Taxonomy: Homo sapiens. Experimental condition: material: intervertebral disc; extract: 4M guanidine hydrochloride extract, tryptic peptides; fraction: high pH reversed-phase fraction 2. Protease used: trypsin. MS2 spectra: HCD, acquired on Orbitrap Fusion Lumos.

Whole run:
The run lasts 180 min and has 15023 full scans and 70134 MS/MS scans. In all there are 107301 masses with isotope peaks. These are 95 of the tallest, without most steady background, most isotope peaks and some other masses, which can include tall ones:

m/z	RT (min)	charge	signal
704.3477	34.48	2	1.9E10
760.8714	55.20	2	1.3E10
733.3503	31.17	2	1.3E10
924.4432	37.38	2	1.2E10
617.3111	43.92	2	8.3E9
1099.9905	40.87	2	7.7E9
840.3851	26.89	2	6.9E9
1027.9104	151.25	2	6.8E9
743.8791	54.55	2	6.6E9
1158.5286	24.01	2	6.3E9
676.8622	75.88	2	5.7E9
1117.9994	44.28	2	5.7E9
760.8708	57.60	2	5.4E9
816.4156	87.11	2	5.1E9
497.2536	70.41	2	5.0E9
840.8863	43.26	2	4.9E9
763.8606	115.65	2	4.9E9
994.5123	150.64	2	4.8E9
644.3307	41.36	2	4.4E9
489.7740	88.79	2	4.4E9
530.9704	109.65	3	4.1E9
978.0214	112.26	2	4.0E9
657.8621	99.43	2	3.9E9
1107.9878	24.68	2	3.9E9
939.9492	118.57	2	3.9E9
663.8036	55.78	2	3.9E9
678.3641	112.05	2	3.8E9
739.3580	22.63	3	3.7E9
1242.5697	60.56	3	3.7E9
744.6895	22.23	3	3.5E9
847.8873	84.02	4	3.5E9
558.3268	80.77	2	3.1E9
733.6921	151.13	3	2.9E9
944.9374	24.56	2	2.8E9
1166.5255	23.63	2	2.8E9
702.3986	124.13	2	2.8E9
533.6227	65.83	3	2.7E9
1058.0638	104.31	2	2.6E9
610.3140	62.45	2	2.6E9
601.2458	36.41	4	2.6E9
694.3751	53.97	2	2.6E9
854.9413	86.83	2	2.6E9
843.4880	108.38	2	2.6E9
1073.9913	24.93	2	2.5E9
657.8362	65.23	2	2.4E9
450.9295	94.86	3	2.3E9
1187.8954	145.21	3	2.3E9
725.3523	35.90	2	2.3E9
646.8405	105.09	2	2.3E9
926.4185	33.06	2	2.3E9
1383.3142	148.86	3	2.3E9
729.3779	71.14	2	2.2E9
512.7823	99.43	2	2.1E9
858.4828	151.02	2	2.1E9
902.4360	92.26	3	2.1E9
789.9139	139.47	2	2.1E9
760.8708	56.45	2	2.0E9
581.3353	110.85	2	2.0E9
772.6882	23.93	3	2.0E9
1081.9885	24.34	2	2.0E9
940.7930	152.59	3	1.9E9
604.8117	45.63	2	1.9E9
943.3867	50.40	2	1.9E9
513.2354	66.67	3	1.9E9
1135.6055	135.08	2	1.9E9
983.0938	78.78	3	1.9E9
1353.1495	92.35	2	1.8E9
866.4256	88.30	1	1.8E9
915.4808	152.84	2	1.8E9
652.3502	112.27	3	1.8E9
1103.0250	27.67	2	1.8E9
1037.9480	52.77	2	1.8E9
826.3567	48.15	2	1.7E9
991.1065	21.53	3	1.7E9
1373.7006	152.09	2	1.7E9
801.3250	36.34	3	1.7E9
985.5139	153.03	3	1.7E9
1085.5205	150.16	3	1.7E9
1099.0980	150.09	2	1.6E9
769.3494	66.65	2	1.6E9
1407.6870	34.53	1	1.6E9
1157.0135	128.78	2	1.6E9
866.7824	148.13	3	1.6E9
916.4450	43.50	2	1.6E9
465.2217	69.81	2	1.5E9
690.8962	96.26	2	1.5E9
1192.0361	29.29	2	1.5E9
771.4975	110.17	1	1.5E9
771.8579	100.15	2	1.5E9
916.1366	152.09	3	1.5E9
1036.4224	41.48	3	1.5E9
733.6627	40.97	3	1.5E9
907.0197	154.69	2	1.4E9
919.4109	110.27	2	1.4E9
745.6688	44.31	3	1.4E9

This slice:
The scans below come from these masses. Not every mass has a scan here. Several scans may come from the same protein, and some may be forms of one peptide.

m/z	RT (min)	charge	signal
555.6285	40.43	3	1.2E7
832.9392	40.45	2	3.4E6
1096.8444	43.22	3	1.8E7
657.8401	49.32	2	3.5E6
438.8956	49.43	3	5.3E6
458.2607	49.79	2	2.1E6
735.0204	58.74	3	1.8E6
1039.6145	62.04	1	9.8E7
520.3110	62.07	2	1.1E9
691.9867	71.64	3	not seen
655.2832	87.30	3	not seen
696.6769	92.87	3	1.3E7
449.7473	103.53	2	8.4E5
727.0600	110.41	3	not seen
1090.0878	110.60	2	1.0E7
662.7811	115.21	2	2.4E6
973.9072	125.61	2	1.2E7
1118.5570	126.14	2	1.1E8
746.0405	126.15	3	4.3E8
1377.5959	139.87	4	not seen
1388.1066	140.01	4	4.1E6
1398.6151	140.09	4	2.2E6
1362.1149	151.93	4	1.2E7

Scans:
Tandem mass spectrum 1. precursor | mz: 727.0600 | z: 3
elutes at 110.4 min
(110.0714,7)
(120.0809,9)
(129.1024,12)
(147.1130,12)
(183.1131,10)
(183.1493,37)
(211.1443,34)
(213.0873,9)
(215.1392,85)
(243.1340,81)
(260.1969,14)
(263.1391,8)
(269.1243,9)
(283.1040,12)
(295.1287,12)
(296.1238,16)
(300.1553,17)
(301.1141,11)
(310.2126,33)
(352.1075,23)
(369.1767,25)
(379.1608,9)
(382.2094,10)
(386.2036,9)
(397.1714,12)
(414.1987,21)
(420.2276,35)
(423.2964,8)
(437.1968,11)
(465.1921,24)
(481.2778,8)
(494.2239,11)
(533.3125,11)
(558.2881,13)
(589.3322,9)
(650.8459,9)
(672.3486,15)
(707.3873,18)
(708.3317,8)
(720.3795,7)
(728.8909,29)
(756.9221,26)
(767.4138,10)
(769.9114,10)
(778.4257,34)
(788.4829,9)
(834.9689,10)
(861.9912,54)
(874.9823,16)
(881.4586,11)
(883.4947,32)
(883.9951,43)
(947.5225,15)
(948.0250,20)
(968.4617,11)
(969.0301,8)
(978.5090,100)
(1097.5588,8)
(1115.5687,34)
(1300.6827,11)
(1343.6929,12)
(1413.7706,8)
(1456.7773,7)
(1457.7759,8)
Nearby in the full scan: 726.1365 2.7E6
Sequence: LEGNPIVLGK[+43.0058]HPNSFIC[+57.0215]LK (fairly confident)
Fragment matches:
110.07: H immonium
120.08: F immonium
129.10: y1-H2O
147.11: y1
183.15: internal PI-CO
211.14: internal PI
215.14: a2
243.13: b2
260.20: y2
269.12: internal GNP
283.10: internal EGN-H2O
300.16: b3
301.11: internal EGN
310.21: internal PIV
382.21: internal GNPI
386.20: a4
397.17: b4-NH3
414.20: b4
420.23: y3
423.30: internal PIVL
494.22: b5-NH3
533.31: y4
558.29: y9^2
672.35: y11^2
720.38: y12-NH3^2
728.89: y12^2
767.41: y6
769.91: y13-NH3^2
778.43: y13^2
834.97: y14^2
874.98: y15-NH3^2
881.46: y7
883.49: y15^2
884.00: y15^2 M+1
969.03: y17^2
978.51: y8
1097.56: y9-H2O
1115.57: y9
1343.69: y11
1456.78: y12
1457.78: y12 M+1

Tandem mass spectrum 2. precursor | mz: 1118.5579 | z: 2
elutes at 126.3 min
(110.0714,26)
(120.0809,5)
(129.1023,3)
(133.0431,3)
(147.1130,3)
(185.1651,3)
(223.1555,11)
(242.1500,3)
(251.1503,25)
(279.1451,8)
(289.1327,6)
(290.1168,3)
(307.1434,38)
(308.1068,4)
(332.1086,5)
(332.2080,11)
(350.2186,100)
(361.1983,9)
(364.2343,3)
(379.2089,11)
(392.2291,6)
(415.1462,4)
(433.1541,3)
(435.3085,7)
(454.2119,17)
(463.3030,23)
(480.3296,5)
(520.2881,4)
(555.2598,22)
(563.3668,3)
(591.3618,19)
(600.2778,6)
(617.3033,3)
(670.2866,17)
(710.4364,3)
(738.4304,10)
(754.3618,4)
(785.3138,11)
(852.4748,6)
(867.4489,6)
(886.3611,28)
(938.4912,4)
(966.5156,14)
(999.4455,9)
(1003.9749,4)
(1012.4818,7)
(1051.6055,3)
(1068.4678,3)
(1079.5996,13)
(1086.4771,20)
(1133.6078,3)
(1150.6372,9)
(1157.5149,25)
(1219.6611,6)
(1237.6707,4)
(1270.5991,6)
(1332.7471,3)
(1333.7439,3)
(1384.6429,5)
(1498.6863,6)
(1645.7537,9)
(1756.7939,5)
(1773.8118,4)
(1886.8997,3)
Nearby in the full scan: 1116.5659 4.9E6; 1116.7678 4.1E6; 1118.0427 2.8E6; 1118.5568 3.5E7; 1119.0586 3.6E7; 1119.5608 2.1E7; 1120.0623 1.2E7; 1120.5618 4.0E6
Sequence: VIHLQFNNIASITDDTFC[+57.0215]K (confident)
Fragment matches:
110.07: H immonium
120.08: F immonium
129.10: y1-H2O
133.04: C(cam) immonium
147.11: y1
185.17: a2
223.16: internal IH-CO
242.15: internal LQ
251.15: internal IH
289.13: y2-H2O
290.12: y2-NH3
307.14: y2
308.11: internal FC[+57.0215]
332.11: internal TDD
332.21: b3-H2O
350.22: b3
364.23: internal IHL
379.21: internal HLQ
433.15: internal TDDT
435.31: a4
454.21: y3
463.30: b4
555.26: y4
563.37: a5
591.36: b5
670.29: y5
710.44: a6
738.43: b6
785.31: y6
852.47: b7
886.36: y7
966.52: b8
999.45: y8
1003.97: y17-NH3^2
1012.48: y17^2
1051.61: a9
1068.47: y9-H2O
1079.60: b9
1086.48: y9
1133.61: b10-NH3
1150.64: b10
1157.51: y10
1219.66: b11-H2O
1237.67: b11
1270.60: y11
1332.75: b12-H2O
1333.74: b12-H2O M+1
1384.64: y12
1498.69: y13
1645.75: y14
1756.79: y15-NH3
1773.81: y15
1886.90: y16

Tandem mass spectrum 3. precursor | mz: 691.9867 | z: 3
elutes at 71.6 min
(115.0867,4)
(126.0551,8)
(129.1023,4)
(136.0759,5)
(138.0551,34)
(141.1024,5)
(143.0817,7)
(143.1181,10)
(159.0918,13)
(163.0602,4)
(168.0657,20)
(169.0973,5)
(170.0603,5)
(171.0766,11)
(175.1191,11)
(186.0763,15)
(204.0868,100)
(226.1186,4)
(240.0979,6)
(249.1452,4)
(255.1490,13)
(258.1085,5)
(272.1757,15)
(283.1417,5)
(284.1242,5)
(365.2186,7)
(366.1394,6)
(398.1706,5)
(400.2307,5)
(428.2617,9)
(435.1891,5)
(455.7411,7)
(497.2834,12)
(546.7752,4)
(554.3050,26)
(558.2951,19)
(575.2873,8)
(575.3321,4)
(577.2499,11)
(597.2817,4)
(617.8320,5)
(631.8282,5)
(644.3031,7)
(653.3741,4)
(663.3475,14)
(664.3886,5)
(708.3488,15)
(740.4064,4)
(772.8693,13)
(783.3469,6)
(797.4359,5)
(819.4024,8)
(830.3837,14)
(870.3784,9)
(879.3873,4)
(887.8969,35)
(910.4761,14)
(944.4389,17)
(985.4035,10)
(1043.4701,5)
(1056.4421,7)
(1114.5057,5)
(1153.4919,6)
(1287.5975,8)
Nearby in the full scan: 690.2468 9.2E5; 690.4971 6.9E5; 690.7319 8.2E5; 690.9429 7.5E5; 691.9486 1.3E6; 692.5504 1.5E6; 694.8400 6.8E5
Sequence: WLDDEGQDGLREEEVQR (fairly confident)
Fragment matches:
159.09: W immonium
175.12: y1
272.18: a2
558.30: y9^2
708.35: y12^2
772.87: y13^2
830.38: y14^2
879.39: y15-NH3^2
887.90: y15^2
944.44: y16^2

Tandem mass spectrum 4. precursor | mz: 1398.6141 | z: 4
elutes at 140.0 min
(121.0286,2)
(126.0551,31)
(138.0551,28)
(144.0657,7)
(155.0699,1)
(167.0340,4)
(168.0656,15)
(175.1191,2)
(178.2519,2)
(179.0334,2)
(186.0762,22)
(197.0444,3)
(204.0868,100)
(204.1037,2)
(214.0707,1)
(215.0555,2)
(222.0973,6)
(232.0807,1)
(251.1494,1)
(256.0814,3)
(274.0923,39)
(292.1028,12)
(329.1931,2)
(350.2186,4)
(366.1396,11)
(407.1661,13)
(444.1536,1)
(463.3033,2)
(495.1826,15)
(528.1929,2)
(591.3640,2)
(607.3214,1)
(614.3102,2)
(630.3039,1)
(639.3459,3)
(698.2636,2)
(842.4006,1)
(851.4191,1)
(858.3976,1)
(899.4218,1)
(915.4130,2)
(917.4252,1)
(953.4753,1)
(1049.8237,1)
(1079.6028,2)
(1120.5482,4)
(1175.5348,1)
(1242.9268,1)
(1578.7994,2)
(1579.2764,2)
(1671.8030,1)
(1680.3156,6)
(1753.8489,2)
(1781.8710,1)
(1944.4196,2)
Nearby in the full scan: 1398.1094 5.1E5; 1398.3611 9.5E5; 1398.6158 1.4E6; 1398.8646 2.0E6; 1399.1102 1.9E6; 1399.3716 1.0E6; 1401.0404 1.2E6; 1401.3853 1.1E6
Sequence: VIHLQFNNIASITDDTFC[+57.0215]KANDTSYIR plus an N-glycan near 2434 Da; its composition is open, taking the precursor as the M+1 isotope peak (fairly confident)
Fragment matches:
138.06: oxonium HexNAc fragment
144.07: oxonium HexNAc fragment
168.07: oxonium HexNAc-2H2O
175.12: y1
186.08: oxonium HexNAc-H2O
204.09: oxonium HexNAc
251.15: internal IH
274.09: oxonium NeuAc-H2O
292.10: oxonium NeuAc
350.22: b3
366.14: oxonium HexHexNAc
463.30: b4
528.19: oxonium Hex2HexNAc
591.36: b5
639.35: y5
1079.60: b9
1120.55: Y1^3
1680.32: Y1^2
1781.87: Y2^2

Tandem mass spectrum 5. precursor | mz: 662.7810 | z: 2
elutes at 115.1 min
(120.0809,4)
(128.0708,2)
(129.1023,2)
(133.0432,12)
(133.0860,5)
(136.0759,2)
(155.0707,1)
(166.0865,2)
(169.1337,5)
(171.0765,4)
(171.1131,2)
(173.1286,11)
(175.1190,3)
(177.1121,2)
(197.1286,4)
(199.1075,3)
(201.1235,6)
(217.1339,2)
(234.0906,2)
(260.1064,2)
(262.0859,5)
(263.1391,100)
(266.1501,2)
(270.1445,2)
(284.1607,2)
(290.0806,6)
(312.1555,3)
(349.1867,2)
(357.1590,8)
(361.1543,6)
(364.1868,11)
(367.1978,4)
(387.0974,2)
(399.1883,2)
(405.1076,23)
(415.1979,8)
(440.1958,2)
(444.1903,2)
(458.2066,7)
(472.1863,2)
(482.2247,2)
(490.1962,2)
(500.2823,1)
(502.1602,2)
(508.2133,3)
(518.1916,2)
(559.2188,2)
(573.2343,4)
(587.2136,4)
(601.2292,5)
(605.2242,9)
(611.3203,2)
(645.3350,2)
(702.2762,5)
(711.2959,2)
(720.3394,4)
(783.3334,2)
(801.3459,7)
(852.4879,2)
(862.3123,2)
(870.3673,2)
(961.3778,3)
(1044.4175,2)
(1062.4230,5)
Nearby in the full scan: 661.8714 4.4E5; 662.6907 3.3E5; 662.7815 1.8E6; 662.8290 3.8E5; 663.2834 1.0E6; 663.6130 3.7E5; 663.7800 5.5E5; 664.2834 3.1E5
Sequence: SLC[+57.0215]EDPVC[+57.0215]TPF (confident)
Fragment matches:
120.08: F immonium
133.04: C(cam) immonium
166.09: y1
169.13: internal PV-CO
171.11: internal TP-CO
173.13: a2
197.13: internal PV
199.11: internal TP
201.12: b2
234.09: internal C[+57.0215]T-CO
260.11: internal VC[+57.0215]
262.09: internal C[+57.0215]T
263.14: y2
290.08: internal C[+57.0215]E
312.16: internal DPV
357.16: internal PVC[+57.0215]
361.15: b3
364.19: y3
387.10: internal C[+57.0215]ED-H2O
405.11: internal C[+57.0215]ED
458.21: internal PVC[+57.0215]T
472.19: b4-H2O
490.20: b4
502.16: internal C[+57.0215]EDP
518.19: internal LC[+57.0215]ED
587.21: b5-H2O
605.22: b5
702.28: b6
720.34: y6
783.33: b7-H2O
801.35: b7
961.38: b8
1044.42: b9-H2O
1062.42: b9

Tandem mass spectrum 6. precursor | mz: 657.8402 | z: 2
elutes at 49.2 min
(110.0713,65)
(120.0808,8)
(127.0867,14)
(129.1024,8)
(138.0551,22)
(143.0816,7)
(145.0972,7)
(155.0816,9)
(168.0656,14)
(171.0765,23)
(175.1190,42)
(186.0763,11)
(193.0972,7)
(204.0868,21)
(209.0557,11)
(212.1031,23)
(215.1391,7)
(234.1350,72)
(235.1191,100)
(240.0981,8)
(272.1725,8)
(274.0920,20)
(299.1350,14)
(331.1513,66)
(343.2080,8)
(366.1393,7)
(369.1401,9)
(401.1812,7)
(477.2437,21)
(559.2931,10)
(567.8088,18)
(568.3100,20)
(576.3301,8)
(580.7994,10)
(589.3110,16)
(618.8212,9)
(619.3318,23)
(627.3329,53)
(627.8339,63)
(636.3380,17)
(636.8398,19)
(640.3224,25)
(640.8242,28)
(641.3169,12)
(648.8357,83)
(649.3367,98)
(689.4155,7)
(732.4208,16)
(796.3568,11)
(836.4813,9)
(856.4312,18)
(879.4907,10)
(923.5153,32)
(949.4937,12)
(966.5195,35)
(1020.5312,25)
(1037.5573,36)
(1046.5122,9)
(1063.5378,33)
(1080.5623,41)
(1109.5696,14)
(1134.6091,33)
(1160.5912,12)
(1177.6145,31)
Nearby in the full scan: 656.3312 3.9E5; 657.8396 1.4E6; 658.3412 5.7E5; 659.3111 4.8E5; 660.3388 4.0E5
Sequence: HPNSFIC[+57.0215]LK[+43.0058]R (leaning)
Fragment matches:
110.07: H immonium
120.08: F immonium
175.12: y1
212.10: internal PN
235.12: b2
299.14: internal PNS
331.15: b3-H2O
580.80: y9-NH3^2
589.31: y9^2
619.33: y4
648.84: parent-H2O^2
649.34: parent-H2O^2 M+1
732.42: y5
879.49: y6
949.49: y7-NH3
966.52: y7
1063.54: y8-NH3
1080.56: y8
1160.59: y9-NH3
1177.61: y9

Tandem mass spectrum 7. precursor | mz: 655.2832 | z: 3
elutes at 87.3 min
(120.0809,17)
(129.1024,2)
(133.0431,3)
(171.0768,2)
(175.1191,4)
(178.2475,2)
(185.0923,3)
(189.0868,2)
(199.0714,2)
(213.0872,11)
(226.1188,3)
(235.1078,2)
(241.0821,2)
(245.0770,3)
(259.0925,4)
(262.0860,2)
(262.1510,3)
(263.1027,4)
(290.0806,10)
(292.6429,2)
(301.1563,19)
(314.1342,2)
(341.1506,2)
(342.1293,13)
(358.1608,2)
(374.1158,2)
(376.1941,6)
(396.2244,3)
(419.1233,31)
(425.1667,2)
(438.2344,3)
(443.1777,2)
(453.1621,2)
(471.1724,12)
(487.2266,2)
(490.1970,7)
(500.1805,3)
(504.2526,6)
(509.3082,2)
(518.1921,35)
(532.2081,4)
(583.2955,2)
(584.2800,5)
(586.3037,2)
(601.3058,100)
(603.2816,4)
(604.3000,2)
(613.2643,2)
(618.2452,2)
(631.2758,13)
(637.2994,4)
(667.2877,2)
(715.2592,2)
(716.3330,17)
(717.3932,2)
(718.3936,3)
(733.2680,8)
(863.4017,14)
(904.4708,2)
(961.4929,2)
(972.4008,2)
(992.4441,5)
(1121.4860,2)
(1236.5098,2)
Sequence: C[+57.0215]EEVIPDEEFDPQNSR (confident)
Fragment matches:
120.08: F immonium
133.04: a1
175.12: y1
185.09: internal PD-CO
213.09: internal PD
226.12: internal PQ
235.11: internal FD-CO
241.08: internal EE-H2O
245.08: internal DE
259.09: internal EE
262.09: a2
262.15: y2
263.10: internal FD
290.08: b2
292.64: y5-NH3^2
301.16: y5^2
342.13: internal PDE
358.16: internal EEV
376.19: y3
419.12: b3
471.17: internal PDEE
487.23: y4-NH3
490.20: a4
500.18: b4-H2O
504.25: y4
518.19: b4
583.30: y5-H2O
584.28: y5-NH3
601.31: y5
603.28: a5
613.26: b5-H2O
618.25: internal PDEEF
631.28: b5
667.29: y11^2
716.33: y6
733.27: internal PDEEFD
863.40: y7
972.40: b8
992.44: y8
1121.49: y9
1236.51: y10

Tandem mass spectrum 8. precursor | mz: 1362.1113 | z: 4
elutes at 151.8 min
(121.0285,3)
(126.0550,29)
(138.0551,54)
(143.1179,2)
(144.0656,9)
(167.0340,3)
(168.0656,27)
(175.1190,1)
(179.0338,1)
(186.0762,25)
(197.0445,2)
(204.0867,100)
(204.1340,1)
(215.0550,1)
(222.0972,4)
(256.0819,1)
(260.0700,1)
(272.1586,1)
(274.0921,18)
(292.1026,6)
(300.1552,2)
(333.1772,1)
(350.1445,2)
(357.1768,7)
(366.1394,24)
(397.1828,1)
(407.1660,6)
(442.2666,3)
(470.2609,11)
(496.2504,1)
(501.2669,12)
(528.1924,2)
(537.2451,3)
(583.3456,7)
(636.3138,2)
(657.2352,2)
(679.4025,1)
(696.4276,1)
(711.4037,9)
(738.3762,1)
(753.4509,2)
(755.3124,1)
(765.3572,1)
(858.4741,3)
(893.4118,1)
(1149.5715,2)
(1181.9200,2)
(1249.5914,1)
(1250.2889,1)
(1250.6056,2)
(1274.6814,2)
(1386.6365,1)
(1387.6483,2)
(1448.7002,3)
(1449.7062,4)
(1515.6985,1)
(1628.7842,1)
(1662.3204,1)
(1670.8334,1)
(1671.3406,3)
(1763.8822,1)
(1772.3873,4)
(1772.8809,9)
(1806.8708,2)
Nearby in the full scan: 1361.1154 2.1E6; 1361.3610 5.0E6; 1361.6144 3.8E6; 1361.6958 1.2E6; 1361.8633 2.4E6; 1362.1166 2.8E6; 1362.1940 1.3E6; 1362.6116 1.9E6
Sequence: unidentified

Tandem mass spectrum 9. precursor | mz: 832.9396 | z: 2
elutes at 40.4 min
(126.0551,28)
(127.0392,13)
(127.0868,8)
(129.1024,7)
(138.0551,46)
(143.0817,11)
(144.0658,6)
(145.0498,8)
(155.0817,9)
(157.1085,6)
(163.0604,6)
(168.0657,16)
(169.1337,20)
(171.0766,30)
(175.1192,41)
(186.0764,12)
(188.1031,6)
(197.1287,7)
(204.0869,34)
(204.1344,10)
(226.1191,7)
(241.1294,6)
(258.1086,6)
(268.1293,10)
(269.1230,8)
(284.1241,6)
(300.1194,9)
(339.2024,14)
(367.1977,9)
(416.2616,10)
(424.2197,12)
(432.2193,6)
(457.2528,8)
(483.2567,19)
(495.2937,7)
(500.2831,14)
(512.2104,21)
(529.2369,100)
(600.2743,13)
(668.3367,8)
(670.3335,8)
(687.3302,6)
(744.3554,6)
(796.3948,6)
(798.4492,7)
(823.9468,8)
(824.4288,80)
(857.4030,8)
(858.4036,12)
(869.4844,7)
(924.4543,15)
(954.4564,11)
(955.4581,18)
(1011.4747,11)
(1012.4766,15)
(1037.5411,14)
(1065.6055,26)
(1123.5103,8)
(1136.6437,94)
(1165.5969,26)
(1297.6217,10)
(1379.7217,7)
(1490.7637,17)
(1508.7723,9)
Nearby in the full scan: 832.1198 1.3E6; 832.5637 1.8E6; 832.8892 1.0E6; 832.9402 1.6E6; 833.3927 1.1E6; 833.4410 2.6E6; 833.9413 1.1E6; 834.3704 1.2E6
Sequence: REQDAPVAGLQPVER (confident)
Fragment matches:
157.11: y1-H2O
169.13: internal PV-CO
175.12: y1
197.13: internal PV
226.12: internal QP
258.11: internal EQ
269.12: b2-NH3
284.12: internal DAP
339.20: internal LQP
483.26: y4-NH3
500.28: y4
512.21: b4-NH3
529.24: b4
600.27: b5
796.39: b7
798.45: y7
824.43: parent-NH3^2
869.48: y8
924.45: b9
1037.54: b10
1065.61: y10
1136.64: y11
1165.60: b11
1379.72: y13
1490.76: b14
1508.77: y14

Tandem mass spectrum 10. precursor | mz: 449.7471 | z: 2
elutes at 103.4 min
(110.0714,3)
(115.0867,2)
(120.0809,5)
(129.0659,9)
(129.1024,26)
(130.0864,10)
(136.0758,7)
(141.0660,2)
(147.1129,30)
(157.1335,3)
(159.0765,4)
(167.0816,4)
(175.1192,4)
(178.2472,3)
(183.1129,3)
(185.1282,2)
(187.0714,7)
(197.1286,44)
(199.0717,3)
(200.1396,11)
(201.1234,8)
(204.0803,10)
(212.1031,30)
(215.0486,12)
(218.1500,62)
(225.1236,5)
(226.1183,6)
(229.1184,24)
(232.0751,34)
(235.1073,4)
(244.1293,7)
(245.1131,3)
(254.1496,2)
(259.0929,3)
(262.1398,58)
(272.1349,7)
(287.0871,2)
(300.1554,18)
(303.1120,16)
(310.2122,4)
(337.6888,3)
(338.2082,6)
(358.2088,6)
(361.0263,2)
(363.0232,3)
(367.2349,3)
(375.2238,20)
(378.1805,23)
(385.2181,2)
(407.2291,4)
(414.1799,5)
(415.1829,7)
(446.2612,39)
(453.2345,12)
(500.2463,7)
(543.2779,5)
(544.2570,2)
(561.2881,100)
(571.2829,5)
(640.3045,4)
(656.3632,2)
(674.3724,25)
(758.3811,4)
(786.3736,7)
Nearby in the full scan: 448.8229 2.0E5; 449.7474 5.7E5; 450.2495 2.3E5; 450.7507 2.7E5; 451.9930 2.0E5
Sequence: [-17.0265]-QLVEALDK (confident)
Fragment matches:
129.10: y1-H2O
130.09: y1-NH3
147.11: y1
197.13: a2
225.12: b2
244.13: y2-H2O
245.11: y2-NH3
262.14: y2
300.16: internal VEA
337.69: y6^2
375.22: y3
446.26: y4
453.23: b4
656.36: y6-H2O
674.37: y6

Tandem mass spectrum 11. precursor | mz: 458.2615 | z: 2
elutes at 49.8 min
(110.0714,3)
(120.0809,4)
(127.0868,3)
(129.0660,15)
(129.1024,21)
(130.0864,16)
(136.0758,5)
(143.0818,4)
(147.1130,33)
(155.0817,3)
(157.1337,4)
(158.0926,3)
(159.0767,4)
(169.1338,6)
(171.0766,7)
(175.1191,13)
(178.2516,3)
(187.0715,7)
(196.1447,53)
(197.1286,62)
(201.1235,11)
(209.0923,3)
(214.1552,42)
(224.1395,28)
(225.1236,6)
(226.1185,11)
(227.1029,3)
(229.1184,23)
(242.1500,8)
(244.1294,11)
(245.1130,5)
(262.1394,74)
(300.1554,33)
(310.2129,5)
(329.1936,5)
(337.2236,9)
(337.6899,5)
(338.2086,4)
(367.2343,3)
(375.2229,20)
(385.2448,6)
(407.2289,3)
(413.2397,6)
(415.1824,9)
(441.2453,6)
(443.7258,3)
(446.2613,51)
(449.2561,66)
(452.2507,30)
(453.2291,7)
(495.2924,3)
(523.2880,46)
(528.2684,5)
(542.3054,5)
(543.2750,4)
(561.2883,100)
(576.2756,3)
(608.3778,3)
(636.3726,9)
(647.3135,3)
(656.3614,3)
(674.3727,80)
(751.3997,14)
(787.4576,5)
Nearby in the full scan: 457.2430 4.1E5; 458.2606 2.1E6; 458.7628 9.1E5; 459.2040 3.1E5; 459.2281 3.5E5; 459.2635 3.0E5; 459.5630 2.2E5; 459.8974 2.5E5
Against scan 10, the neutral mass is about 17.03 Da heavier. The peaks in common include scan 10's y1, y2, y3, y4, y6 and y6^2. Moved by the same mass: scan 10's b2 to 242.15.
Sequence: QLVEALDK (confident)
Fragment matches:
129.10: y1-H2O
130.09: y1-NH3
147.11: y1
201.12: internal VE-CO
214.16: a2
224.14: b2-H2O
225.12: b2-NH3
229.12: internal VE
242.15: b2
244.13: y2-H2O
245.11: y2-NH3
262.14: y2
300.16: internal VEA
337.69: y6^2
375.22: y3
413.24: internal LVEA
446.26: y4
449.26: parent-H2O^2
452.25: b4-H2O
523.29: b5-H2O
636.37: b6-H2O
656.36: y6-H2O
674.37: y6
751.40: b7-H2O
787.46: y7

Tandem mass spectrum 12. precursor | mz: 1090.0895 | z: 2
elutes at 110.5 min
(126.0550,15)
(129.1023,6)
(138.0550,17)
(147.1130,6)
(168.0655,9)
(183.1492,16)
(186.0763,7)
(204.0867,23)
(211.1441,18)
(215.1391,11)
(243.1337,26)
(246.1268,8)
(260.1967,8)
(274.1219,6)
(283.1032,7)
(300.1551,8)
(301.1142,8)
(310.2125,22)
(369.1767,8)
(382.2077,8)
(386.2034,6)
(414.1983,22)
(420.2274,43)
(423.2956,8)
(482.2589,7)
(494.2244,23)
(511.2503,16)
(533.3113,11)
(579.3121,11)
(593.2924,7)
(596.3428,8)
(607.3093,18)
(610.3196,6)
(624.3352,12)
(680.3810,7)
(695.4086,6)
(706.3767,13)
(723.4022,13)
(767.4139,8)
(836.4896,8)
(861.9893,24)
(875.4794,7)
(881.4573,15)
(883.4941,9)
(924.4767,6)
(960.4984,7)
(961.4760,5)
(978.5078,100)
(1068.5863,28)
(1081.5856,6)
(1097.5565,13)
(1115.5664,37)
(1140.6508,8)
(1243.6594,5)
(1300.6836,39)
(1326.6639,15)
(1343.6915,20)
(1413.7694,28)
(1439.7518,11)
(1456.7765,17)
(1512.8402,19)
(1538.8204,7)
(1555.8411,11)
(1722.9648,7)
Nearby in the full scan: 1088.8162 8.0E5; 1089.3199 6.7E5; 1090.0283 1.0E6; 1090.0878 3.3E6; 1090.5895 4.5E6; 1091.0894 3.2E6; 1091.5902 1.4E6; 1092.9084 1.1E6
The same neutral mass as scan 1, in a different charge state and at about the same time. Recurring here: scan 1's y4, y6, y7, y8, y9, y11, y12 and y15^2.
Sequence: LEGNPIVLGK[+43.0058]HPNSFIC[+57.0215]LK (leaning)
Fragment matches:
129.10: y1-H2O
147.11: y1
183.15: internal PI-CO
211.14: internal PI
215.14: a2
243.13: b2
246.13: internal IC[+57.0215]-CO
260.20: y2
274.12: internal IC[+57.0215]
283.10: internal EGN-H2O
300.16: b3
301.11: internal EGN
310.21: internal PIV
382.21: internal GNPI
386.20: a4
414.20: b4
420.23: y3
423.30: internal PIVL
494.22: b5-NH3
511.25: b5
533.31: y4
596.34: a6
607.31: b6-NH3
624.34: b6
680.38: y5
695.41: a7
706.38: b7-NH3
723.40: b7
767.41: y6
836.49: b8
881.46: y7
883.49: y15^2
960.50: b17^2
961.48: y8-NH3
978.51: y8
1081.59: parent-NH3^2
1097.56: y9-H2O
1115.57: y9
1326.66: y11-NH3
1343.69: y11
1439.75: y12-NH3
1456.78: y12
1538.82: y13-NH3
1555.84: y13

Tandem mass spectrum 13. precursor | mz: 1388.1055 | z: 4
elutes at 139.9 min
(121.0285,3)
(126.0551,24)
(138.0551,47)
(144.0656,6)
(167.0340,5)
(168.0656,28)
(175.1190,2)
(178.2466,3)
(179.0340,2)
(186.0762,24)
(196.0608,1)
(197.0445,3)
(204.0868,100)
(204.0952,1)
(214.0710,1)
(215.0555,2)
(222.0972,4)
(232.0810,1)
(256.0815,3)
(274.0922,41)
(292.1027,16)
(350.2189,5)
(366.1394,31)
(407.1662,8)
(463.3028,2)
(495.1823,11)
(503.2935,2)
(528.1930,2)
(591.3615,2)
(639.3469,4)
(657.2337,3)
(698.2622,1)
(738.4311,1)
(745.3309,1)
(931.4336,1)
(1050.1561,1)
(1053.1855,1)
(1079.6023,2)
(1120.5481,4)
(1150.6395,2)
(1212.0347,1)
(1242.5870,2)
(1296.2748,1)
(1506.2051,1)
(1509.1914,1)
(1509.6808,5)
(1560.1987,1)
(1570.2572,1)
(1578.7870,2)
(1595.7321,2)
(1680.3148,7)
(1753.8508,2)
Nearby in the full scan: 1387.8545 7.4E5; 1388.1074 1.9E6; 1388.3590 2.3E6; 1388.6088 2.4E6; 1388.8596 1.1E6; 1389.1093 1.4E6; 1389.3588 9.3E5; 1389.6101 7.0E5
Sequence: VIHLQFNNIASITDDTFC[+57.0215]KANDTSYIR plus an N-glycan near 2393 Da; its composition is open (fairly confident)
Fragment matches:
138.06: oxonium HexNAc fragment
144.07: oxonium HexNAc fragment
168.07: oxonium HexNAc-2H2O
175.12: y1
186.08: oxonium HexNAc-H2O
204.09: oxonium HexNAc
274.09: oxonium NeuAc-H2O
292.10: oxonium NeuAc
350.22: b3
366.14: oxonium HexHexNAc
463.30: b4
528.19: oxonium Hex2HexNAc
591.36: b5
639.35: y5
657.23: oxonium HexHexNAcNeuAc
738.43: b6
1079.60: b9
1120.55: Y1^3
1150.64: b10
1296.27: Y4^3
1578.79: Y0^2
1680.31: Y1^2

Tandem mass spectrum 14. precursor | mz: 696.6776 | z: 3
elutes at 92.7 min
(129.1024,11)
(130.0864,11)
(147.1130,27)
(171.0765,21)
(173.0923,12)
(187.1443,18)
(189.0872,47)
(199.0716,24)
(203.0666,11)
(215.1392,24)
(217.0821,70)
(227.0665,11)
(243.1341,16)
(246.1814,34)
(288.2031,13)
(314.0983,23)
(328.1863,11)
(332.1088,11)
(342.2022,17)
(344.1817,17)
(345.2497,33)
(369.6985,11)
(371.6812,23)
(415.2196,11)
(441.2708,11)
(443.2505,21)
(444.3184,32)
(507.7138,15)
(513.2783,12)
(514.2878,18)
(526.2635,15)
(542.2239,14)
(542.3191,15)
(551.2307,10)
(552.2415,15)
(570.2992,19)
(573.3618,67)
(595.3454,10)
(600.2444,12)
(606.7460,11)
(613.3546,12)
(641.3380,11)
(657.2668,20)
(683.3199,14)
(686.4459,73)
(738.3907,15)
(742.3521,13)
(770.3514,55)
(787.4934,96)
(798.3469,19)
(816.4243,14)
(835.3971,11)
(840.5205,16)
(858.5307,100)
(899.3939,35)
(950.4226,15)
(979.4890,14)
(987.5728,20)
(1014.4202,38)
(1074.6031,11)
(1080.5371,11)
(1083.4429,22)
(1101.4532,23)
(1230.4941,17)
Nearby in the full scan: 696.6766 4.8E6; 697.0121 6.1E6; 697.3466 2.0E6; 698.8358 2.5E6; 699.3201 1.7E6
Sequence: unknown

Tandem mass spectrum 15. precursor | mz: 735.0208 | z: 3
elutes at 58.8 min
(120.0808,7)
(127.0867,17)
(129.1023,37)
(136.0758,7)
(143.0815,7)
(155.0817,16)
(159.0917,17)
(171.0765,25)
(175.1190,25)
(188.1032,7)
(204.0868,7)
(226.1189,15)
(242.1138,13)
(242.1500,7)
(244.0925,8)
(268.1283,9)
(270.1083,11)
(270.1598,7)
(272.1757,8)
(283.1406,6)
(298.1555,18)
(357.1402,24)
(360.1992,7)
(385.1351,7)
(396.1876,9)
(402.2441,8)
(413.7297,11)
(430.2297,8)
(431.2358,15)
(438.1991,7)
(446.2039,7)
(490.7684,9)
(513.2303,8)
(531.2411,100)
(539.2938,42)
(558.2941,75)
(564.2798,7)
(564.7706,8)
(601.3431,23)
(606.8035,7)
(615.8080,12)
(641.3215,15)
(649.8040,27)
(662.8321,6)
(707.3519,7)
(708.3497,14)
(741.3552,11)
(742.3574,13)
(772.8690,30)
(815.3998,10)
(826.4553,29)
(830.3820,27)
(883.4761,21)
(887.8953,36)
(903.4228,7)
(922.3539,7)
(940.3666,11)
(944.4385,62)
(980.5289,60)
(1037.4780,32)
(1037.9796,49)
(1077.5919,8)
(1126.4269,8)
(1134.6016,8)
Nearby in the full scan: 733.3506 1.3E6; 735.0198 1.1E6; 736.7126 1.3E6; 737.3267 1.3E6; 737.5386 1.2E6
Sequence: KWLDDEGQDGLREEEVQR as its M+1 isotope (confident)
Fragment matches:
159.09: W immonium
175.12: y1
298.16: b2-NH3
402.24: y3
558.29: y9^2
606.80: y10-H2O^2
615.81: y10^2
708.35: y12^2
772.87: y13^2
830.38: y14^2
887.90: y15^2
944.44: y16^2
1037.48: y17^2
1037.98: y17^2 M+1

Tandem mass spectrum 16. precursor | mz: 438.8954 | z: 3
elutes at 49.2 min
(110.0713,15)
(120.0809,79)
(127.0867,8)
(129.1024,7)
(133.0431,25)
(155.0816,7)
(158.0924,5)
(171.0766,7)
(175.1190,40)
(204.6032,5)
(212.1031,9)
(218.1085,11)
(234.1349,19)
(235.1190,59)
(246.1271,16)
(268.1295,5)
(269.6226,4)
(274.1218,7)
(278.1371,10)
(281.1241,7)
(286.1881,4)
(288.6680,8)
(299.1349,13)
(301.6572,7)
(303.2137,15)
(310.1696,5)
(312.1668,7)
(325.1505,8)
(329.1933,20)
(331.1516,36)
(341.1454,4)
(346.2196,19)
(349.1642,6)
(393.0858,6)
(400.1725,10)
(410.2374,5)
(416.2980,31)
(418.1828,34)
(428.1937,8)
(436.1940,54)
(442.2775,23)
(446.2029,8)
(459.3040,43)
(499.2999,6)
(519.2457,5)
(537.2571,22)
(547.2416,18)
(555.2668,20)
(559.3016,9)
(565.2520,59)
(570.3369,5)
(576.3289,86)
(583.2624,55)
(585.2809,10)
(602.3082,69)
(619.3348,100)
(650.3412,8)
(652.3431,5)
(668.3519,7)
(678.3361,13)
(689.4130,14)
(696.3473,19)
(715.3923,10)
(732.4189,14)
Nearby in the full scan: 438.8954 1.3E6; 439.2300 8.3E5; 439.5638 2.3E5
Sequence: HPNSFIC[+57.0215]LK[+43.0058]R (fairly confident)
Fragment matches:
110.07: H immonium
120.08: F immonium
133.04: C(cam) immonium
158.09: y1-NH3
175.12: y1
212.10: internal PN
235.12: b2
246.13: internal IC[+57.0215]-CO
274.12: internal IC[+57.0215]
281.12: internal PNS-H2O
299.13: internal PNS
301.66: y4-NH3^2
310.17: y4^2
329.19: y2-NH3
331.15: b3-H2O
346.22: y2
349.16: b3
418.18: b4-H2O
436.19: b4
442.28: y3-NH3
446.20: internal PNSF
459.30: y3
555.27: a5
565.25: b5-H2O
583.26: b5
602.31: y4-NH3
619.33: y4
668.35: a6
678.34: b6-H2O
696.35: b6
715.39: y5-NH3
732.42: y5

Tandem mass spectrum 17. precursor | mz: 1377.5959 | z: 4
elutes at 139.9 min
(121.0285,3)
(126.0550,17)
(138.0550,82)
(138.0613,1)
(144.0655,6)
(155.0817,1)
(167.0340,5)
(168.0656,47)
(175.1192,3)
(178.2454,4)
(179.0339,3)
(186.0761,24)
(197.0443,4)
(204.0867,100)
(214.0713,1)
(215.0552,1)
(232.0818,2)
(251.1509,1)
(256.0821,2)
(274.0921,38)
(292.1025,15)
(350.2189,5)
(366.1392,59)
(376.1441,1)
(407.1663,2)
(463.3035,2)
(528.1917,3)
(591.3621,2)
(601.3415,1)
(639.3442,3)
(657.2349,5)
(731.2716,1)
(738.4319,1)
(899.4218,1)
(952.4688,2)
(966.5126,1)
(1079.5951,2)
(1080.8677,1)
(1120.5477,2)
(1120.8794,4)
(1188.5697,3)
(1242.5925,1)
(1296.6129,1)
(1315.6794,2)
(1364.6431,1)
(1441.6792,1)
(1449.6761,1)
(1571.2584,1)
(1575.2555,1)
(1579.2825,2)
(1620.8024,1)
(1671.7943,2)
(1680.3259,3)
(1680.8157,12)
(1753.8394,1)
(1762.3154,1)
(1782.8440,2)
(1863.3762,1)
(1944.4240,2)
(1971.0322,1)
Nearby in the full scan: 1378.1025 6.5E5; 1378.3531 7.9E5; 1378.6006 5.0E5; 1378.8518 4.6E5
Sequence: no reliable match

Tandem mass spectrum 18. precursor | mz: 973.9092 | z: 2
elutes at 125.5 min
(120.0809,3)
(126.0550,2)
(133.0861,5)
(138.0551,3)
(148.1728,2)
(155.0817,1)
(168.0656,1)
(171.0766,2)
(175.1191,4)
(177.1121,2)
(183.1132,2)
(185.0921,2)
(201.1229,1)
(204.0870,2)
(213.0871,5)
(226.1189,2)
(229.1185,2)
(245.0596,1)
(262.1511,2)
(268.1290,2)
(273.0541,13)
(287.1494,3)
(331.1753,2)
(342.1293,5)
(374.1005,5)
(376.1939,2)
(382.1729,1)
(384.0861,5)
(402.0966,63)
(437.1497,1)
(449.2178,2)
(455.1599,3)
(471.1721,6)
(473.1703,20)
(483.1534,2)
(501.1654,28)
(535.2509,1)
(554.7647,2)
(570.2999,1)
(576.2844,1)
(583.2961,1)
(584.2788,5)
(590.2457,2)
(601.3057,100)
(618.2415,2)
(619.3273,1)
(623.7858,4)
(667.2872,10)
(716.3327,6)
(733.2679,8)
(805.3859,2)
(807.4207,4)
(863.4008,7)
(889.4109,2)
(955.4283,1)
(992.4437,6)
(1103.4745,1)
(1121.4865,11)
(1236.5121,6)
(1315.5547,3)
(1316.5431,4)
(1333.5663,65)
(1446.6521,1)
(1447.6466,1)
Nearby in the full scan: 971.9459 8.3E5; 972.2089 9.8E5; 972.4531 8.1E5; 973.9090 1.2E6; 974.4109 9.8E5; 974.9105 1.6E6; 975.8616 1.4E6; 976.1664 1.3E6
Against scan 7, the neutral mass is about 17.02 Da lighter. Recurring here: that scan's y3, y5, y6, y7, y8, y9, y10 and y11^2. Moved by the same mass: scan 7's b2 to 273.05, b3 to 402.10, b4 to 501.17.
Sequence: C[+39.9949]EEVIPDEEFDPQNSR (leaning)
Fragment matches:
120.08: F immonium
175.12: y1
185.09: internal PD-CO
201.12: internal EV-CO
213.09: internal PD
226.12: internal PQ
229.12: internal EV
245.06: a2
262.15: y2
273.05: b2
342.13: internal PDE
374.10: a3
376.19: y3
384.09: b3-H2O
402.10: b3
471.17: internal PDEE
473.17: a4
483.15: b4-H2O
501.17: b4
583.30: y5-H2O
584.28: y5-NH3
601.31: y5
618.24: internal PDEEF
667.29: y11^2
716.33: y6
733.27: internal PDEEFD
863.40: y7
992.44: y8
1103.47: y9-H2O
1121.49: y9
1236.51: y10
1315.55: y11-H2O
1316.54: y11-NH3
1333.57: y11
1446.65: y12
1447.65: y12 M+1

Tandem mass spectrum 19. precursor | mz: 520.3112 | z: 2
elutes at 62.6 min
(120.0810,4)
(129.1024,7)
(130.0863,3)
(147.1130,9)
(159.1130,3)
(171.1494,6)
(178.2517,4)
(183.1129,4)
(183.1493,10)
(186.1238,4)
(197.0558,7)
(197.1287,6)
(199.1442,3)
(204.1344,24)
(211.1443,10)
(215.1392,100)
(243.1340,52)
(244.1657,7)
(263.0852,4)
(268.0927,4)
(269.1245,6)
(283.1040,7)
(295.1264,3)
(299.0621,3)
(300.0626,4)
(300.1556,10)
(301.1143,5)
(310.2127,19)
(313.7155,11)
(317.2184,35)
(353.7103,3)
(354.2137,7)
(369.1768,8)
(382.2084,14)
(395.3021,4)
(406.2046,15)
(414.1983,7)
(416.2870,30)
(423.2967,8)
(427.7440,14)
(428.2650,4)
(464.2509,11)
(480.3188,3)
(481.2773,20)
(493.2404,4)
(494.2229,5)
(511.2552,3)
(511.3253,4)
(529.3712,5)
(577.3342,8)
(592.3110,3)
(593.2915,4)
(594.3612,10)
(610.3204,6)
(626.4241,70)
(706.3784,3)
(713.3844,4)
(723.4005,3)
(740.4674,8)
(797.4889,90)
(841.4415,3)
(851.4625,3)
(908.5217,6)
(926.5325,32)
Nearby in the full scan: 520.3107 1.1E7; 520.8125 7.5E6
Compared with scan 1, the neutral mass is about 1139.55 Da lighter. Recurring here: scan 1's b2, b3, b4 and y1. Moved by the same mass, divided by the ion's charge: that scan's y12 to 317.22 (y3 here), y15^2 to 313.72 (y6^2 here).
Sequence: LEGNPIVLGK (confident)
Fragment matches:
129.10: y1-H2O
130.09: y1-NH3
147.11: y1
183.15: internal PI-CO
186.12: y2-H2O
204.13: y2
211.14: internal PI
215.14: a2
243.13: b2
269.12: internal GNP
283.10: internal EGN-H2O
300.16: b3
301.11: internal EGN
310.21: internal PIV
313.72: y6^2
317.22: y3
382.21: internal GNPI
414.20: b4
416.29: y4
423.30: internal PIVL
480.32: internal PIVLG
493.24: b5-H2O
494.22: b5-NH3
511.26: b5
529.37: y5
626.42: y6
706.38: b7-NH3
723.40: b7
740.47: y7
797.49: y8
908.52: y9-H2O
926.53: y9

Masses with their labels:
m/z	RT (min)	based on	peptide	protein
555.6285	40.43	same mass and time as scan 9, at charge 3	REQDAPVAGLQPVER	LTBP2
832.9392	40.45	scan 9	REQDAPVAGLQPVER	LTBP2
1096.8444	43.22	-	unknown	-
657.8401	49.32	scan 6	HPNSFIC[+57.0215]LK[+43.0058]R (uncertain)	OGN, if the peptide is right
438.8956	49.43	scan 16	HPNSFIC[+57.0215]LK[+43.0058]R	OGN
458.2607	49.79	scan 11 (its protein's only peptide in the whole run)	QLVEALDK	FGFR4 (rests on one peptide)
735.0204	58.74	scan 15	KWLDDEGQDGLREEEVQR as its M+1 isotope	CHST3
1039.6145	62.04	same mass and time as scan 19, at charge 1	LEGNPIVLGK	OGN
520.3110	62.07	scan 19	LEGNPIVLGK	OGN
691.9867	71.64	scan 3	WLDDEGQDGLREEEVQR	CHST3
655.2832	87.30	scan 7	C[+57.0215]EEVIPDEEFDPQNSR	LTBP2
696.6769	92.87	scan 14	unknown	-
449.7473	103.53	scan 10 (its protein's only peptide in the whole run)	[-17.0265]-QLVEALDK	FGFR4 (rests on one peptide)
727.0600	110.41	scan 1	LEGNPIVLGK[+43.0058]HPNSFIC[+57.0215]LK	OGN
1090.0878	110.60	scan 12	LEGNPIVLGK[+43.0058]HPNSFIC[+57.0215]LK (uncertain)	OGN, if the peptide is right
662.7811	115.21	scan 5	SLC[+57.0215]EDPVC[+57.0215]TPF	CHST3
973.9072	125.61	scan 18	C[+39.9949]EEVIPDEEFDPQNSR (uncertain)	LTBP2, if the peptide is right
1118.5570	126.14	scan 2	VIHLQFNNIASITDDTFC[+57.0215]K	OGN
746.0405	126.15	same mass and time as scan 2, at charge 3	VIHLQFNNIASITDDTFC[+57.0215]K	OGN
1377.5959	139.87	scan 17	unknown	-
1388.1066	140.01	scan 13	VIHLQFNNIASITDDTFC[+57.0215]KANDTSYIR with an N-glycan of about 2393 Da, composition not settled	OGN
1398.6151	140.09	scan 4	VIHLQFNNIASITDDTFC[+57.0215]KANDTSYIR carrying about 2434 Da of N-glycan of unsettled composition, taking the precursor as the M+1 isotope peak	OGN
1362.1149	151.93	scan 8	unknown	-

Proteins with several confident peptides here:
- Scans 1, 2, 4, 13, 16 and 19: 5 peptides of Mimecan (OGN, P20774). These scans cover residues 238-264 and 272-291 of its 298 residues. Scans 6 and 12 may belong here too.
- Scans 3, 5 and 15: 3 peptides of Carbohydrate sulfotransferase 3 (CHST3, Q7LGC8). These scans cover residues 227-237 and 323-340 of its 479 residues.
- Scans 7 and 9: 2 peptides of Latent-transforming growth factor beta-binding protein 2 (LTBP2, Q14767). These scans cover residues 73-87 and 218-233 of its 1821 residues. Scan 18 may belong here too.